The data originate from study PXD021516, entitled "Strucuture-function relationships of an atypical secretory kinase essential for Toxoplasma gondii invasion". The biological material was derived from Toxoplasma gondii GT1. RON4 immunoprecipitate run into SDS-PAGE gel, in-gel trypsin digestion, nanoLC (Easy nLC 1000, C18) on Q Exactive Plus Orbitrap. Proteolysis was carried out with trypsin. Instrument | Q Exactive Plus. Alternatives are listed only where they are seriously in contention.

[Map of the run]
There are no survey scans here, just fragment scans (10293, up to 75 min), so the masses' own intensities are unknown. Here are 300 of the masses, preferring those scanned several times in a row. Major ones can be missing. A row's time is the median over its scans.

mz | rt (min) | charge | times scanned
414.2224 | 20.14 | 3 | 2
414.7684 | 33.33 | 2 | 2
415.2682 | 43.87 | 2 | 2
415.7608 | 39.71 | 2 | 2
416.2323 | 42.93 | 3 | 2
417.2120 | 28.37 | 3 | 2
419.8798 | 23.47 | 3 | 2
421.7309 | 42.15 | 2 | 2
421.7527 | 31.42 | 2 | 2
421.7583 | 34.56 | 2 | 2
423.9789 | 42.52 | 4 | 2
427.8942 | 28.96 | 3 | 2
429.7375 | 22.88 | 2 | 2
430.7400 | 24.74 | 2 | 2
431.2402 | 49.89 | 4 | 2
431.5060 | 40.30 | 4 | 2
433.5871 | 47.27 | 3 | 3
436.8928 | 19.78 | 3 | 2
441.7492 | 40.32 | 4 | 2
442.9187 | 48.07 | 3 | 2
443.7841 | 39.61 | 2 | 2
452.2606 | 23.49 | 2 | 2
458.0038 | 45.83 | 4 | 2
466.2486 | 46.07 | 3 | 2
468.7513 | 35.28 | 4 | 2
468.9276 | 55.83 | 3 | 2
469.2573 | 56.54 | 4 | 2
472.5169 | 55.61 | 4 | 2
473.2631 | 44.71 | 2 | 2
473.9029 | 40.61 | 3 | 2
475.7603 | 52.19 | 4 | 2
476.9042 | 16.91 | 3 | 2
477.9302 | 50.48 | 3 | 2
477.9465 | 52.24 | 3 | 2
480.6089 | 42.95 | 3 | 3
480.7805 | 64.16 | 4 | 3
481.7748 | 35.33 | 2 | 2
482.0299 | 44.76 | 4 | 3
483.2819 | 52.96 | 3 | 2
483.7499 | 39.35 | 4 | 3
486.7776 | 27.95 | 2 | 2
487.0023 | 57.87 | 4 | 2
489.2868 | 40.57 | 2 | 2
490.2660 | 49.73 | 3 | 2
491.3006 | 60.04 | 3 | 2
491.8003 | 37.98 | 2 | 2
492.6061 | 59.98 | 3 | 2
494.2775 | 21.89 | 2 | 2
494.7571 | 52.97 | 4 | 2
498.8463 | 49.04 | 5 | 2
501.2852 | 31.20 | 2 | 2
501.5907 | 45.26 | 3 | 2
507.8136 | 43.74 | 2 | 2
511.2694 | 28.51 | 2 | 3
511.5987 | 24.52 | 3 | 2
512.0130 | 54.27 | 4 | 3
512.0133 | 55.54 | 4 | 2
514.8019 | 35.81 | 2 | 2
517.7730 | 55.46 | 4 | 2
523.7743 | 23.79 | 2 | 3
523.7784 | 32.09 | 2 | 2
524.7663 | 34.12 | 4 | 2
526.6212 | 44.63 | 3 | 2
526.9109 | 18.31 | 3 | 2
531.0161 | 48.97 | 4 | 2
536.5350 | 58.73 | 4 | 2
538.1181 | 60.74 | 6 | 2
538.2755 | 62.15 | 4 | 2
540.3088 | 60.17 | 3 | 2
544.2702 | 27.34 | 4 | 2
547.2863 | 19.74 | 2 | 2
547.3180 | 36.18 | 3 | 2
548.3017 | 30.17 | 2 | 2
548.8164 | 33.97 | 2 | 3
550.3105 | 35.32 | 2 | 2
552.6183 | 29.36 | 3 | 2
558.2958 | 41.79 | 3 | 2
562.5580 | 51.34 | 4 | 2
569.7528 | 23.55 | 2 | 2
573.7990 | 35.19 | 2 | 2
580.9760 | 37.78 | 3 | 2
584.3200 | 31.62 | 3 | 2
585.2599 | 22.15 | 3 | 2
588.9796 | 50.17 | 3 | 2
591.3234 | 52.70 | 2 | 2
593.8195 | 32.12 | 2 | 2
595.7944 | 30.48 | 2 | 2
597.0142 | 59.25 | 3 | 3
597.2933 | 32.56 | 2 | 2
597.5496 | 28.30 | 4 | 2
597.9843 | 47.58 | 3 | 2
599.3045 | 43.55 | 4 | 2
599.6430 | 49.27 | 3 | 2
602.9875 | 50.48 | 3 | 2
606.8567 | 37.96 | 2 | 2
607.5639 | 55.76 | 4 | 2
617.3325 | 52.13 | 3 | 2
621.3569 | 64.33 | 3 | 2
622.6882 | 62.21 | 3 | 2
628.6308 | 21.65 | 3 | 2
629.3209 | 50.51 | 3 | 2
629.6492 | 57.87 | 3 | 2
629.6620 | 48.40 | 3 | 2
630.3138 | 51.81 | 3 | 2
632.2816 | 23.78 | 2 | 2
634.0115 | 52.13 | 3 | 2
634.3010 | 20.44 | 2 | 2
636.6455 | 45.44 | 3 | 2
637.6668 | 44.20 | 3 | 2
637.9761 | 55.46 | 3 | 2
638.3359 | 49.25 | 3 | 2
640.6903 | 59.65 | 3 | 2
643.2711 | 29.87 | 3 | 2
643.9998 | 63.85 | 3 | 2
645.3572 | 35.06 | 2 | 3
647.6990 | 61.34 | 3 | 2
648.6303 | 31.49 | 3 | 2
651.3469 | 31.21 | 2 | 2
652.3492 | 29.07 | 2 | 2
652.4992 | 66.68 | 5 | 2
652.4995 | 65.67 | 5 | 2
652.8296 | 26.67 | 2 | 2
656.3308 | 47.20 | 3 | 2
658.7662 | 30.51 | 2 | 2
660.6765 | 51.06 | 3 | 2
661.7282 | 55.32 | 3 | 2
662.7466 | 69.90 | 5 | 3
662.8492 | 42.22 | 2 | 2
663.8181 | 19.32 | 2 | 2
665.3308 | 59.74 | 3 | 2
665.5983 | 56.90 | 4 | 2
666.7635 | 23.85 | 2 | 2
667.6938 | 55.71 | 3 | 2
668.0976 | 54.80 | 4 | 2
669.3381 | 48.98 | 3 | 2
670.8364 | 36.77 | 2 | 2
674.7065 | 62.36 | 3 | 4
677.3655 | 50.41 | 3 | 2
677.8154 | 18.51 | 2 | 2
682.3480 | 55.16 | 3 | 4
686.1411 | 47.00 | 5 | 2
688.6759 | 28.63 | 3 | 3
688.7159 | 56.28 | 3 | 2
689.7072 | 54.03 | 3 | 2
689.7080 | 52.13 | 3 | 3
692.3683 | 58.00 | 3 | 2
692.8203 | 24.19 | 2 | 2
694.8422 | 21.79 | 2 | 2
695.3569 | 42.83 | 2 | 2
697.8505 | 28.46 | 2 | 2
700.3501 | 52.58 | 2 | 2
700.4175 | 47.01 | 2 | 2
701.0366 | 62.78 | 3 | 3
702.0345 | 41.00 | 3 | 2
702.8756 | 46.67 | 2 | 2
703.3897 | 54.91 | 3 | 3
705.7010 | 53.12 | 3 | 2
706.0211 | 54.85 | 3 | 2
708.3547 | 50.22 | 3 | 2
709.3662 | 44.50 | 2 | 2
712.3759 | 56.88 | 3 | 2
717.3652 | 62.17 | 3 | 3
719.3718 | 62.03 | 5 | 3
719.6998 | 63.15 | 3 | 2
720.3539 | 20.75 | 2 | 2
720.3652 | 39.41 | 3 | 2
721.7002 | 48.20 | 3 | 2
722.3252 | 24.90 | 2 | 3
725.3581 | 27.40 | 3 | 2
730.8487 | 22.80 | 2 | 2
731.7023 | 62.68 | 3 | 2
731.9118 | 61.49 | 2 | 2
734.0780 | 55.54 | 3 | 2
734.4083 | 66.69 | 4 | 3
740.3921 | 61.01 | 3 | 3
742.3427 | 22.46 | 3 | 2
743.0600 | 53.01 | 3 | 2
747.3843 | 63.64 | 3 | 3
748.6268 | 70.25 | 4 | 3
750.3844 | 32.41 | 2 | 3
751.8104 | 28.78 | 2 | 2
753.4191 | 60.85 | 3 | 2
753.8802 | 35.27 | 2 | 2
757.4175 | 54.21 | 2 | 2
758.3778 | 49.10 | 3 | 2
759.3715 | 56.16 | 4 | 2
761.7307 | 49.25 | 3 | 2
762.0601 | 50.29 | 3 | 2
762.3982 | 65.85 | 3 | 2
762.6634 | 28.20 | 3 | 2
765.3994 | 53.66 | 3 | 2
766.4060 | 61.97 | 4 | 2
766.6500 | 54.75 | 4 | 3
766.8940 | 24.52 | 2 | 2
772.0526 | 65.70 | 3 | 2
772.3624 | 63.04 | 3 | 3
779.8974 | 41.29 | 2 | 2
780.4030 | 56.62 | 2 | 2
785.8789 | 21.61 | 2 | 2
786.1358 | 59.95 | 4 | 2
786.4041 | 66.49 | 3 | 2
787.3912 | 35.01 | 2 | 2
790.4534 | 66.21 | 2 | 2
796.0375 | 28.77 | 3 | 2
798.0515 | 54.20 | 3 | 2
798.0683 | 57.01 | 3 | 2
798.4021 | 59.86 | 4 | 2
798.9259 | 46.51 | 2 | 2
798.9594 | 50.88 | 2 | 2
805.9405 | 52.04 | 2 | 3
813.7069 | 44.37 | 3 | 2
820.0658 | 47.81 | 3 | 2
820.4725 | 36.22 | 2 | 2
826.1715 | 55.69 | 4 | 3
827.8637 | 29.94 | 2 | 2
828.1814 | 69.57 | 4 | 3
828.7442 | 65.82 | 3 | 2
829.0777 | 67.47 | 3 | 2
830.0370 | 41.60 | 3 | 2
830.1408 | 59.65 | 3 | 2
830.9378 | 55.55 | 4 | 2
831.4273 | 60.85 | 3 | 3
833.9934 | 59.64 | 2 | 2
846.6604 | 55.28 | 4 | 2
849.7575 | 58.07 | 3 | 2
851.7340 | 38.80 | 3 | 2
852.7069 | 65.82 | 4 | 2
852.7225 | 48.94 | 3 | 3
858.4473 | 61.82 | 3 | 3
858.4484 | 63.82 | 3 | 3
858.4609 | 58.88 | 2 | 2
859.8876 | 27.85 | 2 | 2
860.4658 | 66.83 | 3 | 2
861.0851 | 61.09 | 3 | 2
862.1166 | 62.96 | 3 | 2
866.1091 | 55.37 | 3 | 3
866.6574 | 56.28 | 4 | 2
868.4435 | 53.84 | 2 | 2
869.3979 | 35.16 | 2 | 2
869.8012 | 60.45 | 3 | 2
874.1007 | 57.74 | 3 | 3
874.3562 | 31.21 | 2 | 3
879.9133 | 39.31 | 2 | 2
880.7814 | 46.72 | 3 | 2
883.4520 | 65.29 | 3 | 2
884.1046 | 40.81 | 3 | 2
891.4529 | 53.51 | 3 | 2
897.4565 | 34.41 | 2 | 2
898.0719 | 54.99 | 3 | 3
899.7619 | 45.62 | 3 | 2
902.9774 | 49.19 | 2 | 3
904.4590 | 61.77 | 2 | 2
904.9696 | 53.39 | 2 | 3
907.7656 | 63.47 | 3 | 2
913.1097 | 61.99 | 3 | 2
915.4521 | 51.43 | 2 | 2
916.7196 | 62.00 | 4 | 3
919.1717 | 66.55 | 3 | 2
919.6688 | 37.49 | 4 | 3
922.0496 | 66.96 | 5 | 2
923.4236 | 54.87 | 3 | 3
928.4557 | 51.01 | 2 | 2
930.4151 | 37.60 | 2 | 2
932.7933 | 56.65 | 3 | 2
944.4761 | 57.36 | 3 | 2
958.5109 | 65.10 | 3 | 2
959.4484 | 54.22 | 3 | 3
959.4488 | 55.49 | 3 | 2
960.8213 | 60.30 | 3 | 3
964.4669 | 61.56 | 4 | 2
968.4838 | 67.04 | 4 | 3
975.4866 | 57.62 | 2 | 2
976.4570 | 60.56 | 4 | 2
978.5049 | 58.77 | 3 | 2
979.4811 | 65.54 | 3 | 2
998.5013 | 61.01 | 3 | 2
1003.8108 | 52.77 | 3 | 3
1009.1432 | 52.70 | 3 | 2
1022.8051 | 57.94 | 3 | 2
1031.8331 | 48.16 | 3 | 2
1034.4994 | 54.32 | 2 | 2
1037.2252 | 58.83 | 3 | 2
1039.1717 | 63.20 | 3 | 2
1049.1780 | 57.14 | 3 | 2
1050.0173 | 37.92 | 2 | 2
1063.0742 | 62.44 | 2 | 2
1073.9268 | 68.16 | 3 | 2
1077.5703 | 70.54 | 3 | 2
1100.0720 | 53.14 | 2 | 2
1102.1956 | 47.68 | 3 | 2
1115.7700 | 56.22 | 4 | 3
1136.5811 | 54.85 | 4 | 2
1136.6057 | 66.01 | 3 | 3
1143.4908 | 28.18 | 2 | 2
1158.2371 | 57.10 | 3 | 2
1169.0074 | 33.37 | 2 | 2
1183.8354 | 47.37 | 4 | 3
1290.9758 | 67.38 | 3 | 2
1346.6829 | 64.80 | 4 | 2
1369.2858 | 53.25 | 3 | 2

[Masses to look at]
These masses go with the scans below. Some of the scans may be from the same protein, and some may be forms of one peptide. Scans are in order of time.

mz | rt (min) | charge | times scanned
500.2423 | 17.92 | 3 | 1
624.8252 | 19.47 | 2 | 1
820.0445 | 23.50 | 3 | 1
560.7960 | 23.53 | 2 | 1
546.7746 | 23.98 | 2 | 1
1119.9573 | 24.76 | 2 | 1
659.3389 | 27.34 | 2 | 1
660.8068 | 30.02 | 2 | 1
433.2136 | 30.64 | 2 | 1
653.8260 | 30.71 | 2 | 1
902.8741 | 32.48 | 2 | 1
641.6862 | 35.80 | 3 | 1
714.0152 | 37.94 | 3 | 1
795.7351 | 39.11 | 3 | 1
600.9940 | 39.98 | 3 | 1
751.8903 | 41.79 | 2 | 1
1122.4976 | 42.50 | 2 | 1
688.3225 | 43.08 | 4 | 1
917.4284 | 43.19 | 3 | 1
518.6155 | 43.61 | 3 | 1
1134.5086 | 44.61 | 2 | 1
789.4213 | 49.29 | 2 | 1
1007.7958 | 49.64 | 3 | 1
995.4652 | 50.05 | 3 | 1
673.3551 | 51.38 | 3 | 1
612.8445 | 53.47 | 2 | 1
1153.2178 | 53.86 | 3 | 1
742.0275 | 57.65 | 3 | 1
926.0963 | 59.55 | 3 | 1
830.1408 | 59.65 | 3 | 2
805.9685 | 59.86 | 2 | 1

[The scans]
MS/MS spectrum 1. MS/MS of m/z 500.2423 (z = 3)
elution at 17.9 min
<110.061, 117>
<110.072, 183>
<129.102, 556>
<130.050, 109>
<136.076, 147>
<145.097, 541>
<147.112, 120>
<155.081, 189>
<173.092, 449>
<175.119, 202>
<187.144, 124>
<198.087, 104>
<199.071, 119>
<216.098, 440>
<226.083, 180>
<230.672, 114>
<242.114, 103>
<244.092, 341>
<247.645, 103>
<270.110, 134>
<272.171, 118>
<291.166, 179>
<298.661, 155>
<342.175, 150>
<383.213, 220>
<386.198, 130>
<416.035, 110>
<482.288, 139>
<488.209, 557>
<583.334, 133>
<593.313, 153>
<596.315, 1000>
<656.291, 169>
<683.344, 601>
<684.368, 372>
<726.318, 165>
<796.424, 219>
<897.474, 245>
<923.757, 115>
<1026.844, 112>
Assignment: ATNEGETLSPHASGK
Match confidence: firm
Protein: Not1 N-terminal domain, CCR4-Not complex component protein (TGGT1_233020, S7WJD8)
Peak identities: {"110.072": "imm H", "129.102": "y1-18", "145.097": "a2", "147.112": "y1", "155.081": "b2-18", "173.092": "b2", "198.087": "internal TN-18", "216.098": "internal TN", "226.083": "internal NE-18", "244.092": "internal NE", "270.110": "b3-17", "291.166": "y3", "298.661": "y6(2+)", "342.175": "y7(2+)", "596.315": "y6", "683.344": "y7", "796.424": "y8", "897.474": "y9"}

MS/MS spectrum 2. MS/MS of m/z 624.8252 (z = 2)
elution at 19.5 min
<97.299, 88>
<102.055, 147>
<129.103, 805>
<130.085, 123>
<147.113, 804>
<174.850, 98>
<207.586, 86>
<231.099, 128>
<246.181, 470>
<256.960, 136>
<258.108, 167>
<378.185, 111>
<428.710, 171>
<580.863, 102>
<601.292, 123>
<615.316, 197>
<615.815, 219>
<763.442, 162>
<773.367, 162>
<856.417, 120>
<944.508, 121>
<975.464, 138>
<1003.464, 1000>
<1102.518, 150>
Assignment: RDVTETATEVK
Match confidence: good
Protein: Kelch repeat-containing protein (TGGT1_229000, S7V253)
Peak identities: {"102.055": "imm E", "129.103": "y1-18", "130.085": "y1-17", "147.113": "y1", "246.181": "y2", "378.185": "b7-18(2+)", "428.710": "b8-18(2+)", "601.292": "b5", "615.815": "precursor-18(2+)", "773.367": "b7", "856.417": "b8-18", "975.464": "a9", "1003.464": "b9", "1102.518": "b10"}

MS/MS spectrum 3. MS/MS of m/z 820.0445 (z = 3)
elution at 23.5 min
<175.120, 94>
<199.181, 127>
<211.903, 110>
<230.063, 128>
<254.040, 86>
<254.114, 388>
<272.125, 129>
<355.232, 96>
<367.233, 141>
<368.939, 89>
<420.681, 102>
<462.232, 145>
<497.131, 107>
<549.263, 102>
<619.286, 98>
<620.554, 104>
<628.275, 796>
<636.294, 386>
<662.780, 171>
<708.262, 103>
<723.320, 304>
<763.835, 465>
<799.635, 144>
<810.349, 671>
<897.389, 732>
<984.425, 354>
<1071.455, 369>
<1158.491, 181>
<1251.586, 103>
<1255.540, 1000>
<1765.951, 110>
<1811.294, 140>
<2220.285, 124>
Assignment: LLQSASSASSPSSPSSSSSSSSGTER
Match confidence: firm
Protein: Regulator of chromosome condensation (RCC1) repeat-containing protein (TGGT1_310290, S7US89)
Peak identities: {"175.120": "y1", "199.181": "a2", "254.114": "internal SSP-18", "272.125": "internal SSP", "355.232": "b3", "462.232": "y4", "549.263": "y5", "628.275": "y13(2+)", "636.294": "y6", "662.780": "y14-18(2+)", "723.320": "y7", "763.835": "y16(2+)", "810.349": "y8", "897.389": "y9", "984.425": "y10", "1071.455": "y11", "1158.491": "y12", "1255.540": "y13"}

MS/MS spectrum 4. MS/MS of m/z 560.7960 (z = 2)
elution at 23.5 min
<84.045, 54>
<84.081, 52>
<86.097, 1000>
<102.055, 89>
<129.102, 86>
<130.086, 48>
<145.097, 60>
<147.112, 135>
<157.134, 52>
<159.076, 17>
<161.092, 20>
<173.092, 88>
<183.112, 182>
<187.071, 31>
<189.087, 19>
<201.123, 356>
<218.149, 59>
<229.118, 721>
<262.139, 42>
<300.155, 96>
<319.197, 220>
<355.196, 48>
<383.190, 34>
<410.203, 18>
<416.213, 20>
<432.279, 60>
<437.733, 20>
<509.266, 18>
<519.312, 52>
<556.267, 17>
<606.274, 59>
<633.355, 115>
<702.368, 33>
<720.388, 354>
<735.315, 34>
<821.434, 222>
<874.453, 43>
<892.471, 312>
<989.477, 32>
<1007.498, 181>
Assignment: LDATSNSITAK
Match confidence: firm
Protein: Thioredoxin domain-containing protein (TGGT1_247350, A0A125YFL3)
Peak identities: {"84.081": "imm K-17", "86.097": "imm L/I", "129.102": "y1-18", "130.086": "y1-17", "145.097": "internal AT-28", "147.112": "y1", "159.076": "internal DA-28", "161.092": "internal TS-28", "173.092": "internal AT", "187.071": "internal DA", "189.087": "internal TS", "201.123": "a2", "218.149": "y2", "229.118": "b2", "300.155": "b3", "319.197": "y3", "383.190": "b4-18", "416.213": "internal NSIT", "432.279": "y4", "437.733": "y9-18(2+)", "519.312": "y5", "633.355": "y6", "720.388": "y7", "821.434": "y8", "874.453": "y9-18", "892.471": "y9", "1007.498": "y10"}

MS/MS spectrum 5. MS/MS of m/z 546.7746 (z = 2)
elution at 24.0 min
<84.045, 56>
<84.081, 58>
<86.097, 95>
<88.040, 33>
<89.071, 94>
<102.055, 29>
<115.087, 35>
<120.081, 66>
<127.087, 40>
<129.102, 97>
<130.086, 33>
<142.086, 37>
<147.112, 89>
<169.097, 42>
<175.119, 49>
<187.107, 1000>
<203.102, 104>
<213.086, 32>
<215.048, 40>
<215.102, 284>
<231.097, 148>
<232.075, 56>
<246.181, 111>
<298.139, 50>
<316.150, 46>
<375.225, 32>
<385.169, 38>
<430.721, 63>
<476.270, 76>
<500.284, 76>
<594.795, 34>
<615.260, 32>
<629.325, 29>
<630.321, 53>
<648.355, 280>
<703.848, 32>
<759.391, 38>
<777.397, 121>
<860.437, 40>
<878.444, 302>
Assignment: DVTETATEVK
Match confidence: firm
Protein: Kelch repeat-containing protein (TGGT1_229000, S7V253)
Peak identities: {"84.045": "imm E-18", "84.081": "imm K-17", "88.040": "a1", "102.055": "imm E", "129.102": "y1-18", "130.086": "y1-17", "147.112": "y1", "187.107": "a2", "203.102": "internal TE-28", "213.086": "internal TE-18", "215.102": "b2", "231.097": "internal TE", "246.181": "y2", "298.139": "b3-18", "316.150": "b3", "375.225": "y3", "430.721": "y8-18(2+)", "476.270": "y4", "648.355": "y6", "759.391": "y7-18", "777.397": "y7", "860.437": "y8-18", "878.444": "y8"}

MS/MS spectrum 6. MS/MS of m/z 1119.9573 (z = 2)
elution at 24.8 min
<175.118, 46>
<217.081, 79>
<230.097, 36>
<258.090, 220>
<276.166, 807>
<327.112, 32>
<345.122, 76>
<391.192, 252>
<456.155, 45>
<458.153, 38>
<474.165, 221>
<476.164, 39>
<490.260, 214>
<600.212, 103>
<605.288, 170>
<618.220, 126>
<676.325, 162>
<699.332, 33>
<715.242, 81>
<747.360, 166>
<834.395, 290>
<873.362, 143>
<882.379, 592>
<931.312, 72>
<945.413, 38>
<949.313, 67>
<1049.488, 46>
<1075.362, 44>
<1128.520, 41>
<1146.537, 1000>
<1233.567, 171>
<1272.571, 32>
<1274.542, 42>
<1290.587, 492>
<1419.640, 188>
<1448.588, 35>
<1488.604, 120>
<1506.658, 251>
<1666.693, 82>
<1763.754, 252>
Assignment: SEDGSPC[Carbamidomethyl]SEGSPSQSAADVDTR
Match confidence: firm
Protein: Phospholipase, patatin family protein (TGGT1_232600, S7V2V6)
Peak identities: {"175.118": "y1", "217.081": "b2", "230.097": "internal PC[Carbamidomethyl]-28", "258.090": "internal PC[Carbamidomethyl]", "276.166": "y2", "327.112": "internal SPC[Carbamidomethyl]-18", "345.122": "internal SPC[Carbamidomethyl]", "391.192": "y3", "458.153": "b5-18", "474.165": "internal PC[Carbamidomethyl]SE", "476.164": "b5", "490.260": "y4", "605.288": "y5", "618.220": "internal PC[Carbamidomethyl]SEGS", "676.325": "y6", "747.360": "y7", "834.395": "y8", "882.379": "y17(2+)", "931.312": "b9-18", "949.313": "b9", "1049.488": "y10", "1075.362": "b11-18", "1128.520": "y11-18", "1146.537": "y11", "1233.567": "y12", "1272.571": "y13-18", "1290.587": "y13", "1419.640": "y14", "1506.658": "y15", "1666.693": "y16", "1763.754": "y17"}

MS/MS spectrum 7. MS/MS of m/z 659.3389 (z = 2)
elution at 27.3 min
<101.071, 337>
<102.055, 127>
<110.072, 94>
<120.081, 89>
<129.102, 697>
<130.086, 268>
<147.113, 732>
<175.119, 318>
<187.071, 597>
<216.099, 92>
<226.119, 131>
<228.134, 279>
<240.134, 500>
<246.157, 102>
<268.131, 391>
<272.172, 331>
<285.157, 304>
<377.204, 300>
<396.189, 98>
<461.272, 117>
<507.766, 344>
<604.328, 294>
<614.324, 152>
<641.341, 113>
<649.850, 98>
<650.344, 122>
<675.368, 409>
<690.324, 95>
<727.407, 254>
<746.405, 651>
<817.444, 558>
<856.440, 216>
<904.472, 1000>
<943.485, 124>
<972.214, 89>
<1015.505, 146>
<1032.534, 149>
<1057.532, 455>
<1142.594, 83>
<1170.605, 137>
Assignment: EGVQSAAANITEK
Match confidence: firm
Protein: Uncharacterized protein (TGGT1_213050, S7VWX2)
Peak identities: {"101.071": "imm Q", "102.055": "a1", "129.102": "y1-18", "130.086": "y1-17", "147.113": "y1", "187.071": "b2", "216.099": "internal QS", "228.134": "internal VQ", "268.131": "b3-18", "285.157": "internal GVQ", "377.204": "y3", "396.189": "b4-18", "507.766": "y10-18(2+)", "604.328": "y5", "675.368": "y6", "746.405": "y7", "817.444": "y8", "904.472": "y9", "1015.505": "y10-17", "1032.534": "y10", "1170.605": "y12-18"}

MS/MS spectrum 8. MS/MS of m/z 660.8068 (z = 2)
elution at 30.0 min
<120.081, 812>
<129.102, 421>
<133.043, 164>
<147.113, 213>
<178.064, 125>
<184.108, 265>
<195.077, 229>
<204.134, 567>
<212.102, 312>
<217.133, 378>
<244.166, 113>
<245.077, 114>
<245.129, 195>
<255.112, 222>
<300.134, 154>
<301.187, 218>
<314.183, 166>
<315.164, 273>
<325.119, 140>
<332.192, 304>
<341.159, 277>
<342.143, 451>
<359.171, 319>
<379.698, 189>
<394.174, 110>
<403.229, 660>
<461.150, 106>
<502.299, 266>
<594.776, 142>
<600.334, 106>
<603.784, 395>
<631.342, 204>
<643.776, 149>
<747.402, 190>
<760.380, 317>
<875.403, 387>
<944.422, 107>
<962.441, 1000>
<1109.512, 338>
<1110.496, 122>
Assignment: NPFSDEEVAQGK
Match confidence: firm
Protein: Phospholipase, patatin family protein (TGGT1_232600, S7V2V6)
Peak identities: {"120.081": "imm F", "129.102": "y1-18", "147.113": "y1", "184.108": "a2", "195.077": "b2-17", "204.134": "y2", "212.102": "b2", "217.133": "internal PF-28", "245.077": "internal DE", "245.129": "internal PF", "314.183": "y3-18", "315.164": "y3-17", "332.192": "y3", "341.159": "b3-18", "342.143": "b3-17", "359.171": "b3", "403.229": "y4", "461.150": "internal SDEE", "502.299": "y5", "594.776": "y11-18(2+)", "603.784": "y11(2+)", "631.342": "y6", "760.380": "y7", "875.403": "y8", "944.422": "y9-18", "962.441": "y9", "1109.512": "y10"}

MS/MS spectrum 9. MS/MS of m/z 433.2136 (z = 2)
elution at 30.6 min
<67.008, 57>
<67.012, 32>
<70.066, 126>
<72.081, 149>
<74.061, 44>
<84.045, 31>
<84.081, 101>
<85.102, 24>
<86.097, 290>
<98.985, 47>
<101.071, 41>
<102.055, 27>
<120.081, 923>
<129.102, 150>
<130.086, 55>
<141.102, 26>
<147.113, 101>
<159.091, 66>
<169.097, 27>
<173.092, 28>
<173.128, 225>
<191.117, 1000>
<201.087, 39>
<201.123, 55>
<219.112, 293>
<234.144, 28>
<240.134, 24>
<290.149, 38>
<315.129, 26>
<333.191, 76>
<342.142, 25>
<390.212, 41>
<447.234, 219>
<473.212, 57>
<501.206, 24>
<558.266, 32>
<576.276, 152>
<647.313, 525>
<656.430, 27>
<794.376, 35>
Assignment: AFAEGGWK
Match confidence: firm
Protein: Thioredoxin domain-containing protein (TGGT1_247350, A0A125YFL3)
Peak identities: {"84.045": "imm E-18", "84.081": "imm K-17", "102.055": "imm E", "120.081": "imm F", "129.102": "y1-18", "130.086": "y1-17", "147.113": "y1", "159.091": "imm W", "173.092": "internal AE-28", "191.117": "a2", "201.087": "internal AE", "219.112": "b2", "290.149": "b3", "315.129": "internal AEGG", "333.191": "y2", "390.212": "y3", "447.234": "y4", "558.266": "y5-18", "576.276": "y5", "647.313": "y6", "794.376": "y7"}

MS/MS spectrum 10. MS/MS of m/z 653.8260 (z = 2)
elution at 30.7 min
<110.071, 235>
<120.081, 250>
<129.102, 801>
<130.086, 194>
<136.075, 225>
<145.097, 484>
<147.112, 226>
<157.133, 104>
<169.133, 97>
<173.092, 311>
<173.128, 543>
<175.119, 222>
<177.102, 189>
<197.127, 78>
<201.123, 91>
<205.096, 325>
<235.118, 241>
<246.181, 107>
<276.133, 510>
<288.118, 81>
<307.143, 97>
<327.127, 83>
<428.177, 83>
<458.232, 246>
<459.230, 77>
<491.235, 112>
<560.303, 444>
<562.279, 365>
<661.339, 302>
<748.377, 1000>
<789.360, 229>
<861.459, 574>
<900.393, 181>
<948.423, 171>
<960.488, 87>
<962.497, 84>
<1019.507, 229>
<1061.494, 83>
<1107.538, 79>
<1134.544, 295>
Assignment: TADGTLSVAC[Carbamidomethyl]GVR
Match confidence: firm
Protein: Regulator of chromosome condensation (RCC1) repeat-containing protein (TGGT1_310290, S7US89)
Peak identities: {"145.097": "a2", "173.092": "b2", "175.119": "y1", "288.118": "b3", "327.127": "b4-18", "428.177": "b5-18", "491.235": "y4", "562.279": "y5", "661.339": "y6", "748.377": "y7", "861.459": "y8", "962.497": "y9", "1134.544": "y11"}

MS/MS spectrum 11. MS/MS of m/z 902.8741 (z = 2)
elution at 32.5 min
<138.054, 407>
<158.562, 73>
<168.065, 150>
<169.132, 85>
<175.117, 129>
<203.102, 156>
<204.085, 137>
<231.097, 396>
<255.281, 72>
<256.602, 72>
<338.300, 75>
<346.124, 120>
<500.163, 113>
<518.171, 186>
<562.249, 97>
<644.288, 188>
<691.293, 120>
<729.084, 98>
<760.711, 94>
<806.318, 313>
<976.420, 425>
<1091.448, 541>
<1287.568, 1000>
Assignment: TEDGDPVDGIDEEEER
Match confidence: firm
Protein: TAP42 family protein (TGGT1_218250, S7WHJ6)
Peak identities: {"175.117": "y1", "203.102": "a2", "231.097": "b2", "346.124": "b3", "500.163": "b5-18", "518.171": "b5", "562.249": "y4", "644.288": "y11(2+)", "691.293": "y5", "806.318": "y6", "976.420": "y8", "1091.448": "y9", "1287.568": "y11"}

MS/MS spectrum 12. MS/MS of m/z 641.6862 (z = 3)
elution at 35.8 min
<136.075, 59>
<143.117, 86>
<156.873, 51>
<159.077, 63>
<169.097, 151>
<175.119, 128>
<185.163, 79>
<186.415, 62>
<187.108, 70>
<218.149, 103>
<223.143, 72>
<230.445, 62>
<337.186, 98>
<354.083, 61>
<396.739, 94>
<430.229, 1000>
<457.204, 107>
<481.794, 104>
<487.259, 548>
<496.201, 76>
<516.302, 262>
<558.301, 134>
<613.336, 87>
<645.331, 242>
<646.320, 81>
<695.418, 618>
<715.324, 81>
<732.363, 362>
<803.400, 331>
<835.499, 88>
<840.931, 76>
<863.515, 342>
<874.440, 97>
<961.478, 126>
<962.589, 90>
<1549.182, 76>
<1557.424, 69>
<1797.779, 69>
Assignment: RPGASLLPAVSAASSAPASGR
Match confidence: firm
Protein: Not1 N-terminal domain, CCR4-Not complex component protein (TGGT1_233020, S7WJD8)
Peak identities: {"159.077": "internal AS", "169.097": "internal PA", "175.119": "y1", "187.108": "internal VS", "396.739": "b8(2+)", "481.794": "b10(2+)", "487.259": "y5", "516.302": "b11-18(2+)", "558.301": "y6", "645.331": "y7", "695.418": "b7", "715.324": "y8-17", "732.363": "y8", "803.400": "y9", "863.515": "b9", "874.440": "y10", "961.478": "y11", "962.589": "b10"}

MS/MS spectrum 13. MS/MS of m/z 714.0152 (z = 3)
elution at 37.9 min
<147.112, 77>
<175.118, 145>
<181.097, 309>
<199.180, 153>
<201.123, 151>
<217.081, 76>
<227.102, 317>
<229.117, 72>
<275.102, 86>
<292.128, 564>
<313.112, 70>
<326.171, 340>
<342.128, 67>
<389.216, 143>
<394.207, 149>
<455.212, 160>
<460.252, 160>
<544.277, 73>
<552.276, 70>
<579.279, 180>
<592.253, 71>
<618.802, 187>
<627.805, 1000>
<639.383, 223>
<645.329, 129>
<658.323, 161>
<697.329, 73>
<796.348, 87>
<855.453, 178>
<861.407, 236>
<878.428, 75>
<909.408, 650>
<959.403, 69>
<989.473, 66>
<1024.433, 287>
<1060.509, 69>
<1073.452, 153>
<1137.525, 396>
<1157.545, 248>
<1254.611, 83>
Assignment: IDPEVFANPPAQTDNAAGNAK
Match confidence: firm
Protein: Phospholipase, patatin family protein (TGGT1_232600, S7V2V6)
Peak identities: {"147.112": "y1", "201.123": "a2", "217.081": "internal TD", "227.102": "internal PE", "229.117": "b2", "326.171": "b3", "342.128": "internal DPE", "389.216": "y4", "394.207": "internal PPAQ", "455.212": "b4", "460.252": "y5", "544.277": "internal PEVFA", "579.279": "y12(2+)", "618.802": "y13-18(2+)", "627.805": "y13(2+)", "645.329": "y7", "658.323": "internal PEVFAN", "861.407": "y9", "989.473": "y10", "1060.509": "y11", "1157.545": "y12", "1254.611": "y13"}

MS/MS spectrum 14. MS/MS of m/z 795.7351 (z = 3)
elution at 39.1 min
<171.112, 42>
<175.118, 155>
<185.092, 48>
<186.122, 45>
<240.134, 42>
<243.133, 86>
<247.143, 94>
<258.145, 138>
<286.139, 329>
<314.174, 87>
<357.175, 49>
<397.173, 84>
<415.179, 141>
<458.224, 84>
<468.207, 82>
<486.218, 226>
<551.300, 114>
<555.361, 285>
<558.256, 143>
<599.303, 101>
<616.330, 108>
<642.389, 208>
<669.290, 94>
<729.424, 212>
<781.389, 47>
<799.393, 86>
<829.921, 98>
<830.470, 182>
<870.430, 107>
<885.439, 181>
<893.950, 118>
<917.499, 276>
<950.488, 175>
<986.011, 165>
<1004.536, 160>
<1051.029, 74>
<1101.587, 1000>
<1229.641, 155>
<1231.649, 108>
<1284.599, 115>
Assignment: DGLEALQDEGKQPSSTSSPLAVR
Match confidence: firm
Protein: TAP42 family protein (TGGT1_218250, S7WHJ6)
Peak identities: {"171.112": "internal GL", "175.118": "y1", "185.092": "internal PS", "186.122": "internal GK", "243.133": "internal LE", "258.145": "a3", "286.139": "b3", "357.175": "internal LQD", "397.173": "b4-18", "415.179": "b4", "458.224": "a5", "468.207": "b5-18", "486.218": "b5", "551.300": "y11(2+)", "555.361": "y5", "599.303": "b6", "642.389": "y6", "729.424": "y7", "829.921": "y16(2+)", "830.470": "y8", "885.439": "y17-17(2+)", "893.950": "y17(2+)", "917.499": "y9", "950.488": "y18(2+)", "986.011": "y19(2+)", "1004.536": "y10", "1101.587": "y11", "1229.641": "y12", "1284.599": "b12"}

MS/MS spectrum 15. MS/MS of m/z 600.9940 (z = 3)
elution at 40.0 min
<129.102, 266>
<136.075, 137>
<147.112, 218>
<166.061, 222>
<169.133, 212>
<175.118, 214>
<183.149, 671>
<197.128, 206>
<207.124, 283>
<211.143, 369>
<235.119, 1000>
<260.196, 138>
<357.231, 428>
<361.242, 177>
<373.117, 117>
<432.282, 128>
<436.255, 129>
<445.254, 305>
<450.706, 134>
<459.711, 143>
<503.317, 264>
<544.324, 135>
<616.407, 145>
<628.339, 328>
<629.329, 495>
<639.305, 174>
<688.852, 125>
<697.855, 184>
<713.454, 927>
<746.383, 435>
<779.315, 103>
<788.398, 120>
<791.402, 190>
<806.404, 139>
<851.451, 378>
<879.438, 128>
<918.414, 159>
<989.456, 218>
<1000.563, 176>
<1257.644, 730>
Assignment: VPLPHPC[Carbamidomethyl]DTAPLAATLK
Match confidence: firm
Protein: Phospholipase, patatin family protein (TGGT1_232600, S7V2V6)
Peak identities: {"129.102": "y1-18", "147.112": "y1", "169.133": "a2", "183.149": "internal PL-28", "197.128": "b2", "207.124": "internal PH-28", "211.143": "internal PL", "235.119": "internal PH", "260.196": "y2", "357.231": "y7(2+)", "361.242": "y3", "373.117": "internal PC[Carbamidomethyl]D", "432.282": "y4", "445.254": "internal PLPH", "503.317": "y5", "544.324": "b5", "616.407": "y6", "629.329": "y12(2+)", "688.852": "y13-18(2+)", "697.855": "y13(2+)", "713.454": "y7", "746.383": "y14(2+)", "851.451": "y16(2+)", "1000.563": "y10", "1257.644": "y12"}

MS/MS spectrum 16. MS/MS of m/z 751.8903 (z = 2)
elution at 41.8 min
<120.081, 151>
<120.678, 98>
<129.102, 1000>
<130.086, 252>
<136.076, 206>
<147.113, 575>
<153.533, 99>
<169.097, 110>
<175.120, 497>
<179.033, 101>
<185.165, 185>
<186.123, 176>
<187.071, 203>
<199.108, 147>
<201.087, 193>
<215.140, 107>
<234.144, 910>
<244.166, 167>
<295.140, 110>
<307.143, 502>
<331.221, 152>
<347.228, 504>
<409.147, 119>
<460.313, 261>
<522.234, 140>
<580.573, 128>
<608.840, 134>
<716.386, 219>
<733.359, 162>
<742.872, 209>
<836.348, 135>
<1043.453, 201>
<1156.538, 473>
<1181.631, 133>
Assignment: GGGDGKEELAELLSK
Match confidence: good
Protein: Phospholipase, patatin family protein (TGGT1_232600, S7V2V6)
Peak identities: {"129.102": "y1-18", "130.086": "y1-17", "147.113": "y1", "186.123": "internal GK", "201.087": "internal AE", "234.144": "y2", "347.228": "y3", "460.313": "y4", "522.234": "b11(2+)", "608.840": "y11(2+)", "742.872": "precursor-18(2+)", "1043.453": "b11", "1156.538": "b12"}

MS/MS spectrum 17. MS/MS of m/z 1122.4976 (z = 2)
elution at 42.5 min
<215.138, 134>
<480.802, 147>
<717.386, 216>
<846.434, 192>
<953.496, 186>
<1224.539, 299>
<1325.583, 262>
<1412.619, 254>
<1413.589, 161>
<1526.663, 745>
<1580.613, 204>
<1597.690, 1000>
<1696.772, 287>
Assignment: EISSMVANSTSC[Carbamidomethyl]MESVEQVR
Match confidence: good
Protein: Kelch repeat-containing protein (TGGT1_229000, S7V253)
Peak identities: {"215.138": "a2", "717.386": "y6", "846.434": "y7", "1224.539": "y10", "1325.583": "y11", "1412.619": "y12", "1526.663": "y13", "1597.690": "y14", "1696.772": "y15"}

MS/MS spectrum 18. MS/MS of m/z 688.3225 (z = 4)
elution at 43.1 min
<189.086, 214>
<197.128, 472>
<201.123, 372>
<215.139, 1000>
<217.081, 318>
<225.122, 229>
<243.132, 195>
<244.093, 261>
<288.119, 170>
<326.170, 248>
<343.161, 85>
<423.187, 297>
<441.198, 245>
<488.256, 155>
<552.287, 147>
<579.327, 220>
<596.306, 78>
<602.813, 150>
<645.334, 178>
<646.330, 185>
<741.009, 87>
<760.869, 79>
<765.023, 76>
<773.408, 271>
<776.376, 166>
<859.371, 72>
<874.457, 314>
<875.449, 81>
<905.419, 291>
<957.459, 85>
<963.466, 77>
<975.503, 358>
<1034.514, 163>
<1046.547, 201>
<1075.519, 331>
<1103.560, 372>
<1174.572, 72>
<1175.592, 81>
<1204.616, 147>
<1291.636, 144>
Assignment: ELTDATFEHDTQASTGATTGHWFVK
Match confidence: good
Protein: Thioredoxin domain-containing protein (TGGT1_247350, A0A125YFL3)
Peak identities: {"189.086": "internal ST", "197.128": "y3(2+)", "215.139": "a2", "217.081": "internal TD", "225.122": "b2-18", "243.132": "b2", "288.119": "internal TDA", "326.170": "b3-18", "441.198": "b4-18", "488.256": "y8(2+)", "552.287": "y10(2+)", "579.327": "y4", "602.813": "y11(2+)", "646.330": "y12(2+)", "741.009": "y20(3+)", "773.408": "y6", "874.457": "y7", "975.503": "y8", "1046.547": "y9", "1103.560": "y10", "1204.616": "y11", "1291.636": "y12"}

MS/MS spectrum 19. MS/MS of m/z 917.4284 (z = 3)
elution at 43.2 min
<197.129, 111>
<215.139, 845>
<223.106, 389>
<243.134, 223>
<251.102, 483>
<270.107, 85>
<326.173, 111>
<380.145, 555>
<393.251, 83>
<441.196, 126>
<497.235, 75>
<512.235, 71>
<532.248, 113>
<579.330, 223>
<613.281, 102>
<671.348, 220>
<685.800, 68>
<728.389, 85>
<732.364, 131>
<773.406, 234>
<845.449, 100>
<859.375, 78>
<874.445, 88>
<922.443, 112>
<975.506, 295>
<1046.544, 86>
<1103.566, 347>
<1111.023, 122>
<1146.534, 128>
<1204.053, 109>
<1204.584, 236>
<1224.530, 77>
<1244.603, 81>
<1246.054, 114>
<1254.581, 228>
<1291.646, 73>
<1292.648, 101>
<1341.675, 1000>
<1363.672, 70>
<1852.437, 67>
The same neutral mass as scan 18, in a different charge state and at about the same time. Recurring here: that scan's b2, y3(2+), y4, y6, y8, y9, y10 and y12.
Assignment: ELTDATFEHDTQASTGATTGHWFVK
Match confidence: firm
Protein: Thioredoxin domain-containing protein (TGGT1_247350, A0A125YFL3)
Peak identities: {"197.129": "y3(2+)", "215.139": "a2", "243.134": "b2", "326.173": "b3-18", "393.251": "y3", "441.196": "b4-18", "512.235": "b5-18", "579.330": "y4", "613.281": "b6-18", "685.800": "b12-18(2+)", "773.406": "y6", "922.443": "y17(2+)", "975.506": "y8", "1046.544": "y9", "1103.566": "y10", "1111.023": "y20(2+)", "1146.534": "y21(2+)", "1204.053": "y22(2+)", "1246.054": "y23-17(2+)", "1254.581": "y23(2+)", "1291.646": "y12", "1292.648": "y12+i"}

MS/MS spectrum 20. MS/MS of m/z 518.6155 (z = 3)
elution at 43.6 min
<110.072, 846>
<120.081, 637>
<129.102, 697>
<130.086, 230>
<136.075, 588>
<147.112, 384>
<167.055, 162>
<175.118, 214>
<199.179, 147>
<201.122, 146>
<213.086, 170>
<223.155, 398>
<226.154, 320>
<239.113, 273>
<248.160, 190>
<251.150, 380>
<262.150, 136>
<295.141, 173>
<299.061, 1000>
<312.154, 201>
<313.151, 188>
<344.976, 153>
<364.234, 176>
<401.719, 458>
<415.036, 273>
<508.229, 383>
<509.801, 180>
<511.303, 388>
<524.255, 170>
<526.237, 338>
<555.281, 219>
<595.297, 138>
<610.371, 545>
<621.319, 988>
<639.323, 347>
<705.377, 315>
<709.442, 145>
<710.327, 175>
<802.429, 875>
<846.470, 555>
Assignment: HTWTLLPSQLETK
Match confidence: firm
Protein: Phospholipase, patatin family protein (TGGT1_232600, S7V2V6)
Peak identities: {"110.072": "imm H", "129.102": "y1-18", "130.086": "y1-17", "147.112": "y1", "239.113": "b2", "248.160": "y2", "295.141": "internal PSQ-18", "313.151": "internal PSQ", "401.719": "y7(2+)", "508.229": "b4-18", "526.237": "b4", "621.319": "b5-18", "639.323": "b5", "705.377": "y6", "802.429": "y7"}
Likely interfering peptide: HILFVVPKPDVYK (3+), giving b2 251.150, b3 364.234, b4 511.303, b5 610.371, b6 709.442, y7 846.470

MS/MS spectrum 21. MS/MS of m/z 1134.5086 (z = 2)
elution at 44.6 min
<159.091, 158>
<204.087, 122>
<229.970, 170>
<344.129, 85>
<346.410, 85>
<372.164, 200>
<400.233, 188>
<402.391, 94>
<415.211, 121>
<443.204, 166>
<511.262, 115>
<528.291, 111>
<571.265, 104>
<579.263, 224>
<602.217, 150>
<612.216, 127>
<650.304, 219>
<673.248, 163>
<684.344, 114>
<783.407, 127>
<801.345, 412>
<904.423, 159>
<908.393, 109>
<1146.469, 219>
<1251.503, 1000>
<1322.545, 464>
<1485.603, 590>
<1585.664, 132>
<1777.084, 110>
Assignment: IAGWGAQVYAPMDEEAKSEES
Match confidence: good
Protein: Phospholipase, patatin family protein (TGGT1_232600, S7V2V6)
Peak identities: {"159.091": "imm W", "344.129": "internal PMD", "372.164": "internal AGWG", "443.204": "internal WGAQ", "579.263": "y5", "602.217": "internal PMDEE", "650.304": "y6", "673.248": "internal PMDEEA", "684.344": "b7", "783.407": "b8", "908.393": "y8", "1251.503": "y11", "1322.545": "y12", "1485.603": "y13"}

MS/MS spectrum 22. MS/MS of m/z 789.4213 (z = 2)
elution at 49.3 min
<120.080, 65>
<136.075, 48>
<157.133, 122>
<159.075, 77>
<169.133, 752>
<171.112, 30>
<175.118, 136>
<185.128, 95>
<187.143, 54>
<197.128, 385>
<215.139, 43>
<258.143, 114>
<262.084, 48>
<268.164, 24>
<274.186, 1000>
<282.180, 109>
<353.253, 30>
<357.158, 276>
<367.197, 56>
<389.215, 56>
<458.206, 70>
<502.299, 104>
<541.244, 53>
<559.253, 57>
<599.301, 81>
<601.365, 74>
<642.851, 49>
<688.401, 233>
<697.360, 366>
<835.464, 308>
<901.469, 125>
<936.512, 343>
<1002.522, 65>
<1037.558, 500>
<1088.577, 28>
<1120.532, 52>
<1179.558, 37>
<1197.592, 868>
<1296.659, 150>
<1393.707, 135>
Assignment: LAPVC[Carbamidomethyl]TTFSVLDVR
Match confidence: firm
Protein: Kelch repeat-containing protein (TGGT1_229000, S7V253)
Peak identities: {"120.080": "imm F", "157.133": "a2", "169.133": "internal PV-28", "175.118": "y1", "185.128": "b2", "197.128": "internal PV", "262.084": "internal C[Carbamidomethyl]T", "268.164": "internal APV", "274.186": "y2", "282.180": "b3", "357.158": "internal PVC[Carbamidomethyl]", "389.215": "y3", "458.206": "internal PVC[Carbamidomethyl]T", "502.299": "y4", "559.253": "internal PVC[Carbamidomethyl]TT", "599.301": "y10(2+)", "601.365": "y5", "688.401": "y6", "697.360": "y12(2+)", "835.464": "y7", "936.512": "y8", "1037.558": "y9", "1197.592": "y10", "1296.659": "y11", "1393.707": "y12"}

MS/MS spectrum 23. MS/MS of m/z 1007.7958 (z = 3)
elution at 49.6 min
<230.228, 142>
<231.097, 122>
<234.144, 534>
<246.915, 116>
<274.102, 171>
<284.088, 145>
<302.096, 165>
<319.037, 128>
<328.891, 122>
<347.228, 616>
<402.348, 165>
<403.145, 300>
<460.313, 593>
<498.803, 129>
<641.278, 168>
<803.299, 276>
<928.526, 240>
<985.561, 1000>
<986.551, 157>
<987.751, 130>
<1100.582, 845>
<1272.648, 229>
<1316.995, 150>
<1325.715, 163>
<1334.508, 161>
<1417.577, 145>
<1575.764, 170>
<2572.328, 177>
Assignment: DGETPESSPAEAYASDAATADGPEEIILSK
Match confidence: good
Protein: Phospholipase, patatin family protein (TGGT1_232600, S7V2V6)
Peak identities: {"231.097": "internal ET", "234.144": "y2", "274.102": "a3", "284.088": "b3-18", "302.096": "b3", "347.228": "y3", "403.145": "b4", "460.313": "y4", "803.299": "b8", "928.526": "y8", "985.561": "y9", "1100.582": "y10", "1272.648": "y12", "1325.715": "y13-18"}

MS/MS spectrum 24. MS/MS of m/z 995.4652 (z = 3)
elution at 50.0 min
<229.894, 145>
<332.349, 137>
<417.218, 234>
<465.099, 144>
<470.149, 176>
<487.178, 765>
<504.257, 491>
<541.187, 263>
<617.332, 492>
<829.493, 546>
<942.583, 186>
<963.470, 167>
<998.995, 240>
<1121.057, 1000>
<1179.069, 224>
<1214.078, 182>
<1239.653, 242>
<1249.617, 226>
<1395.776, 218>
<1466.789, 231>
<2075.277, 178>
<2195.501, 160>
Assignment: DADNAAADPFAETNDAGVC[Carbamidomethyl]HILVLSGGGAR
Match confidence: good
Protein: Phospholipase, patatin family protein (TGGT1_232600, S7V2V6)
Peak identities: {"417.218": "y5", "470.149": "b5-17", "487.178": "b5", "504.257": "y6", "541.187": "b6-17", "617.332": "y7", "829.493": "y9", "942.583": "y10", "963.470": "y19(2+)", "998.995": "y20(2+)", "1121.057": "y22(2+)", "1214.078": "y24(2+)", "1239.653": "y12", "1249.617": "y25(2+)", "1395.776": "y14", "1466.789": "y15"}

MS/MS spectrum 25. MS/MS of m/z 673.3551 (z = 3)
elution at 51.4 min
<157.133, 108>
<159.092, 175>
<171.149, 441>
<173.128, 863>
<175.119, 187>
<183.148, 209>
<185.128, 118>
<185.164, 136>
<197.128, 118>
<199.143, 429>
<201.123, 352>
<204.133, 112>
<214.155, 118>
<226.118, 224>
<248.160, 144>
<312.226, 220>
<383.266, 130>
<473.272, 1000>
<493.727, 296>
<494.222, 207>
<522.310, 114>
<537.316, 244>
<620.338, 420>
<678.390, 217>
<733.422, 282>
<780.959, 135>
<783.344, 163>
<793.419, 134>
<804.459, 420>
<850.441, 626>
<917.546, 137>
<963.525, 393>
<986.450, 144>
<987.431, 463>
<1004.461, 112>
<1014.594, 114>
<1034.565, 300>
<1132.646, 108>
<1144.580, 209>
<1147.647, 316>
Assignment: QLGYHSNFGPLALFPQTK
Match confidence: good
Protein: Kelch repeat-containing protein (TGGT1_229000, S7V253)
Peak identities: {"214.155": "a2", "248.160": "y2", "473.272": "y4", "493.727": "b9-18(2+)", "494.222": "b9-17(2+)", "620.338": "y5", "733.422": "y6", "783.344": "b7-17", "804.459": "y7", "917.546": "y8", "986.450": "b9-18", "987.431": "b9-17", "1004.461": "b9", "1014.594": "y9"}
Likely interfering peptide: VVLALGDYLQVR (2+), giving y1 175.119, b2 199.143, b3 312.226, b4 383.266, y5 678.390, y6 793.419, y7 850.441, y8 963.525, y9 1034.565, y10 1147.647

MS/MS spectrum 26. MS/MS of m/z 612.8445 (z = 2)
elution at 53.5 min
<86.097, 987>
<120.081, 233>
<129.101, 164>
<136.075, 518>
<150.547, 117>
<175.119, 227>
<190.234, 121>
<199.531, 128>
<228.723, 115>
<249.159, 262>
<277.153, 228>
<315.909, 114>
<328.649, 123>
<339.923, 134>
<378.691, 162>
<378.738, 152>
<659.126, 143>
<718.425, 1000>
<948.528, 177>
Assignment: YLMVPYLLGR
Match confidence: good
Protein: TAP42 family protein (TGGT1_218250, S7WHJ6)
Peak identities: {"86.097": "imm L/I", "136.075": "imm Y", "175.119": "y1", "249.159": "a2", "277.153": "b2", "718.425": "y6", "948.528": "y8"}

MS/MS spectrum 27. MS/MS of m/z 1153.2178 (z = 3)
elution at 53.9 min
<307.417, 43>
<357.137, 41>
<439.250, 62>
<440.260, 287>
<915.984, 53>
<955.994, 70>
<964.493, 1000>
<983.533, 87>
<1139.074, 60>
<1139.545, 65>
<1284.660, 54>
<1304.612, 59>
Assignment: QSDTMYNDLISFDPPSNTFSTIAAEGSKPPAR
Match confidence: tentative
Protein: Kelch repeat-containing protein (TGGT1_229000, S7V253), if the peptide is right
Peak identities: {"440.260": "y4", "915.984": "y18(2+)", "955.994": "y19-17(2+)", "964.493": "y19(2+)", "983.533": "y10", "1139.074": "y22(2+)"}

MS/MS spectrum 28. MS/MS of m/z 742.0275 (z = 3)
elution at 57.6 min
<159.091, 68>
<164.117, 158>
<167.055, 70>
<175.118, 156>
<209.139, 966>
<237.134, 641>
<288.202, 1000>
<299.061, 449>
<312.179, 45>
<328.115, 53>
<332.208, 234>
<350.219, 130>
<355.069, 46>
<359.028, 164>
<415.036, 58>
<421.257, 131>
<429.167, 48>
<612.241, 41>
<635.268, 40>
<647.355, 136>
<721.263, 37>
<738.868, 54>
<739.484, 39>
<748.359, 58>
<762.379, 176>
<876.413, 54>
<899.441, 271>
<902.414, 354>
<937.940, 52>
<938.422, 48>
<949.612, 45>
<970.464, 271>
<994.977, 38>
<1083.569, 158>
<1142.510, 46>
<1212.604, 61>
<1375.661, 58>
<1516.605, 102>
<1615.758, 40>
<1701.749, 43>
Assignment: HVIAPDDTYELAHDLMDLR
Match confidence: firm
Protein: Phospholipase, patatin family protein (TGGT1_232600, S7V2V6)
Peak identities: {"175.118": "y1", "209.139": "a2", "237.134": "b2", "288.202": "y2", "328.115": "internal PDD", "332.208": "b3-18", "350.219": "b3", "421.257": "b4", "647.355": "y5", "721.263": "internal PDDTYE", "738.868": "y12(2+)", "748.359": "b7", "762.379": "y6", "899.441": "y7", "902.414": "y15(2+)", "937.940": "y16(2+)", "970.464": "y8", "1083.569": "y9", "1212.604": "y10", "1375.661": "y11"}

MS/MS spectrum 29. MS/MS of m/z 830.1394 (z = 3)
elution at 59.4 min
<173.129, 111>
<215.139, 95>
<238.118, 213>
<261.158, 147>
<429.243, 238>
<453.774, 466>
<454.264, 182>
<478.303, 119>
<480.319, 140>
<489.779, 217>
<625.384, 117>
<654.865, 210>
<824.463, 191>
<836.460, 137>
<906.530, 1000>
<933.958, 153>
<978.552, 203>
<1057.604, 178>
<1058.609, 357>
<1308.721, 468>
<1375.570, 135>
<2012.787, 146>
Assignment: APVLVAMAATAAIPGTFPPVALPNAK
Match confidence: tentative
Protein: Phospholipase, patatin family protein (TGGT1_232600, S7V2V6), if the peptide is right
Peak identities: {"429.243": "y4", "453.774": "y9(2+)", "480.319": "b5", "654.865": "y13(2+)", "824.463": "b9", "906.530": "y9", "1308.721": "y13"}

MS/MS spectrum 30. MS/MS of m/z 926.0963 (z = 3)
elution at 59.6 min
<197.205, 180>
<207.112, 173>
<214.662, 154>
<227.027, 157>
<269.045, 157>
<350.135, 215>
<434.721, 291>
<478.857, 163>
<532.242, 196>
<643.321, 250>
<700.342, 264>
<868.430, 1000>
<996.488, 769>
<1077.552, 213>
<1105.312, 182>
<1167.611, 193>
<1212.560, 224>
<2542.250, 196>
Assignment: SFDSIVDALQQSADSSEAGPAGFSSFR
Match confidence: tentative
Protein: TAP42 family protein (TGGT1_218250, S7WHJ6), if the peptide is right
Peak identities: {"207.112": "a2", "350.135": "b3", "434.721": "y8(2+)", "532.242": "b5-18", "643.321": "y5", "700.342": "y6", "868.430": "y8", "996.488": "y10", "1212.560": "y12"}

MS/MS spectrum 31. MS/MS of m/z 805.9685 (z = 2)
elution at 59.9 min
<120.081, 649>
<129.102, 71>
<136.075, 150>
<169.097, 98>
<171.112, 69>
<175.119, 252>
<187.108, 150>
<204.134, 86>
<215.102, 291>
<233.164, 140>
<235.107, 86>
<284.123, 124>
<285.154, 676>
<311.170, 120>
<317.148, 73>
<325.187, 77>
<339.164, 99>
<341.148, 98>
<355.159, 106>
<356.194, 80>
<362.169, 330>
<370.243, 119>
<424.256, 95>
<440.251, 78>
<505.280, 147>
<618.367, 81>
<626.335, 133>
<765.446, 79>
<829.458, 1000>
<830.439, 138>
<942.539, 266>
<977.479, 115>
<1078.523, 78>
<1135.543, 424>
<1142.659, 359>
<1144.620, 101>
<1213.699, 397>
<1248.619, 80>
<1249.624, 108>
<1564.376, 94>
Assignment: LGNLASLLPNLGMIGK
Match confidence: firm
Protein: Phospholipase, patatin family protein (TGGT1_232600, S7V2V6)
Peak identities: {"129.102": "y1-18", "171.112": "b2", "187.108": "y2-17", "204.134": "y2", "285.154": "b3", "325.187": "internal LPN", "356.194": "internal GNLA", "505.280": "y5", "618.367": "y6", "626.335": "internal PNLGMI", "765.446": "b8-17", "829.458": "y8", "942.539": "y9", "1142.659": "y11", "1213.699": "y12"}

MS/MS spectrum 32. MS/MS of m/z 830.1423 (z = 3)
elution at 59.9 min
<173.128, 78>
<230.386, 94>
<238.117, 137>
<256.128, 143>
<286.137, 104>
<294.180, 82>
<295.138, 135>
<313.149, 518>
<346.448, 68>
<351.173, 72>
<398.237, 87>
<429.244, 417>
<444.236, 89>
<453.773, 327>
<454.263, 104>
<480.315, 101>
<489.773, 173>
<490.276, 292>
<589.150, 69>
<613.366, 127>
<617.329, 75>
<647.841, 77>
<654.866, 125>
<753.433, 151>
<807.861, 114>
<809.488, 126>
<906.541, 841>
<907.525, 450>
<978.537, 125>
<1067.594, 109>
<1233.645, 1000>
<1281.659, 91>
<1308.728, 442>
Assignment: APVLVAMAATAAIPGTFPPVALPNAK
Match confidence: good
Protein: Phospholipase, patatin family protein (TGGT1_232600, S7V2V6)
Peak identities: {"238.117": "internal PGT-18", "256.128": "internal PGT", "294.180": "internal PPV", "429.244": "y4", "453.773": "y9(2+)", "480.315": "b5", "613.366": "y6", "654.866": "y13(2+)", "753.433": "b8", "809.488": "y8", "906.541": "y9", "978.537": "b11-18", "1067.594": "b12", "1308.728": "y13"}

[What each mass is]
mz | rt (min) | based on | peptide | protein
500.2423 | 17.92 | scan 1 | ATNEGETLSPHASGK | Not1 N-terminal domain, CCR4-Not complex component protein (S7WJD8)
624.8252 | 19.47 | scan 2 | RDVTETATEVK | Kelch repeat-containing protein (S7V253)
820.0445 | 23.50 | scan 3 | LLQSASSASSPSSPSSSSSSSSGTER | Regulator of chromosome condensation (RCC1) repeat-containing protein (S7US89)
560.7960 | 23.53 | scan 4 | LDATSNSITAK | Thioredoxin domain-containing protein (A0A125YFL3)
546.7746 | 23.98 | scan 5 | DVTETATEVK | Kelch repeat-containing protein (S7V253)
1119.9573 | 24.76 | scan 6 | SEDGSPC[Carbamidomethyl]SEGSPSQSAADVDTR | Phospholipase, patatin family protein (S7V2V6)
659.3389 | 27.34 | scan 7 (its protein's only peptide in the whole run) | EGVQSAAANITEK | Uncharacterized protein (S7VWX2) (rests on one peptide)
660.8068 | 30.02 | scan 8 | NPFSDEEVAQGK | Phospholipase, patatin family protein (S7V2V6)
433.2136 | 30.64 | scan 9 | AFAEGGWK | Thioredoxin domain-containing protein (A0A125YFL3)
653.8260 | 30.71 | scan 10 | TADGTLSVAC[Carbamidomethyl]GVR | Regulator of chromosome condensation (RCC1) repeat-containing protein (S7US89)
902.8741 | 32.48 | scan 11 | TEDGDPVDGIDEEEER | TAP42 family protein (S7WHJ6)
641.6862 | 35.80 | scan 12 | RPGASLLPAVSAASSAPASGR | Not1 N-terminal domain, CCR4-Not complex component protein (S7WJD8)
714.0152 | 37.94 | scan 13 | IDPEVFANPPAQTDNAAGNAK | Phospholipase, patatin family protein (S7V2V6)
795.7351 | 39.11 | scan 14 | DGLEALQDEGKQPSSTSSPLAVR | TAP42 family protein (S7WHJ6)
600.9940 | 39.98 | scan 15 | VPLPHPC[Carbamidomethyl]DTAPLAATLK | Phospholipase, patatin family protein (S7V2V6)
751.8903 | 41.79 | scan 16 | GGGDGKEELAELLSK | Phospholipase, patatin family protein (S7V2V6)
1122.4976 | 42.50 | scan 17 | EISSMVANSTSC[Carbamidomethyl]MESVEQVR | Kelch repeat-containing protein (S7V253)
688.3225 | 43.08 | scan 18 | ELTDATFEHDTQASTGATTGHWFVK | Thioredoxin domain-containing protein (A0A125YFL3)
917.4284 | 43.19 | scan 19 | ELTDATFEHDTQASTGATTGHWFVK | Thioredoxin domain-containing protein (A0A125YFL3)
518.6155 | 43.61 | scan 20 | HTWTLLPSQLETK | Phospholipase, patatin family protein (S7V2V6)
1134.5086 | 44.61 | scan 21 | IAGWGAQVYAPMDEEAKSEES | Phospholipase, patatin family protein (S7V2V6)
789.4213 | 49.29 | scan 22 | LAPVC[Carbamidomethyl]TTFSVLDVR | Kelch repeat-containing protein (S7V253)
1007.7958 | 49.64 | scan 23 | DGETPESSPAEAYASDAATADGPEEIILSK | Phospholipase, patatin family protein (S7V2V6)
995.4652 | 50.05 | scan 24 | DADNAAADPFAETNDAGVC[Carbamidomethyl]HILVLSGGGAR | Phospholipase, patatin family protein (S7V2V6)
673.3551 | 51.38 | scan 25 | QLGYHSNFGPLALFPQTK | Kelch repeat-containing protein (S7V253)
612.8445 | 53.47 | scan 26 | YLMVPYLLGR | TAP42 family protein (S7WHJ6)
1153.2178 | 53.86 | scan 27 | QSDTMYNDLISFDPPSNTFSTIAAEGSKPPAR (uncertain) | Kelch repeat-containing protein (S7V253), if the peptide is right
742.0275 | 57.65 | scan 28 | HVIAPDDTYELAHDLMDLR | Phospholipase, patatin family protein (S7V2V6)
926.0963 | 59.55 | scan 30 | SFDSIVDALQQSADSSEAGPAGFSSFR (uncertain) | TAP42 family protein (S7WHJ6), if the peptide is right
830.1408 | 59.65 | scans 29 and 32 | APVLVAMAATAAIPGTFPPVALPNAK | Phospholipase, patatin family protein (S7V2V6)
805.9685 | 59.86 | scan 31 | LGNLASLLPNLGMIGK | Phospholipase, patatin family protein (S7V2V6)

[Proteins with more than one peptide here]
- Scans 1 and 12: 2 peptides of Not1 N-terminal domain, CCR4-Not complex component protein (TGGT1_233020, S7WJD8). These scans cover residues 404-418 and 436-456 of its 778 residues.
- Scans 2, 5, 17, 22 and 25: 5 peptides of Kelch repeat-containing protein (TGGT1_229000, S7V253). These scans cover residues 432-449, 470-494 and 541-560 of its 620 residues. Scan 27 may belong here too.
- Scans 3 and 10: 2 peptides of Regulator of chromosome condensation (RCC1) repeat-containing protein (TGGT1_310290, S7US89). These scans cover residues 316-341 and 348-360 of its 759 residues.
- Scans 4, 9, 18 and 19: 3 peptides of Thioredoxin domain-containing protein (TGGT1_247350, A0A125YFL3). These scans cover residues 127-151, 183-193 and 225-232 of its 312 residues.
- Scans 6, 8, 13, 15, 16, 20, 21, 23, 24, 28, 31 and 32: 12 peptides of Phospholipase, patatin family protein (TGGT1_232600, S7V2V6). These scans cover residues 121-151, 205-255, 267-296, 401-417, 451-463, 467-514, 548-559, 616-634 and 645-665 of its 665 residues. Scan 29 may belong here too.
- Scans 11, 14 and 26: 3 peptides of TAP42 family protein (TGGT1_218250, S7WHJ6). These scans cover residues 153-175, 215-224 and 336-351 of its 512 residues. Scan 30 may belong here too.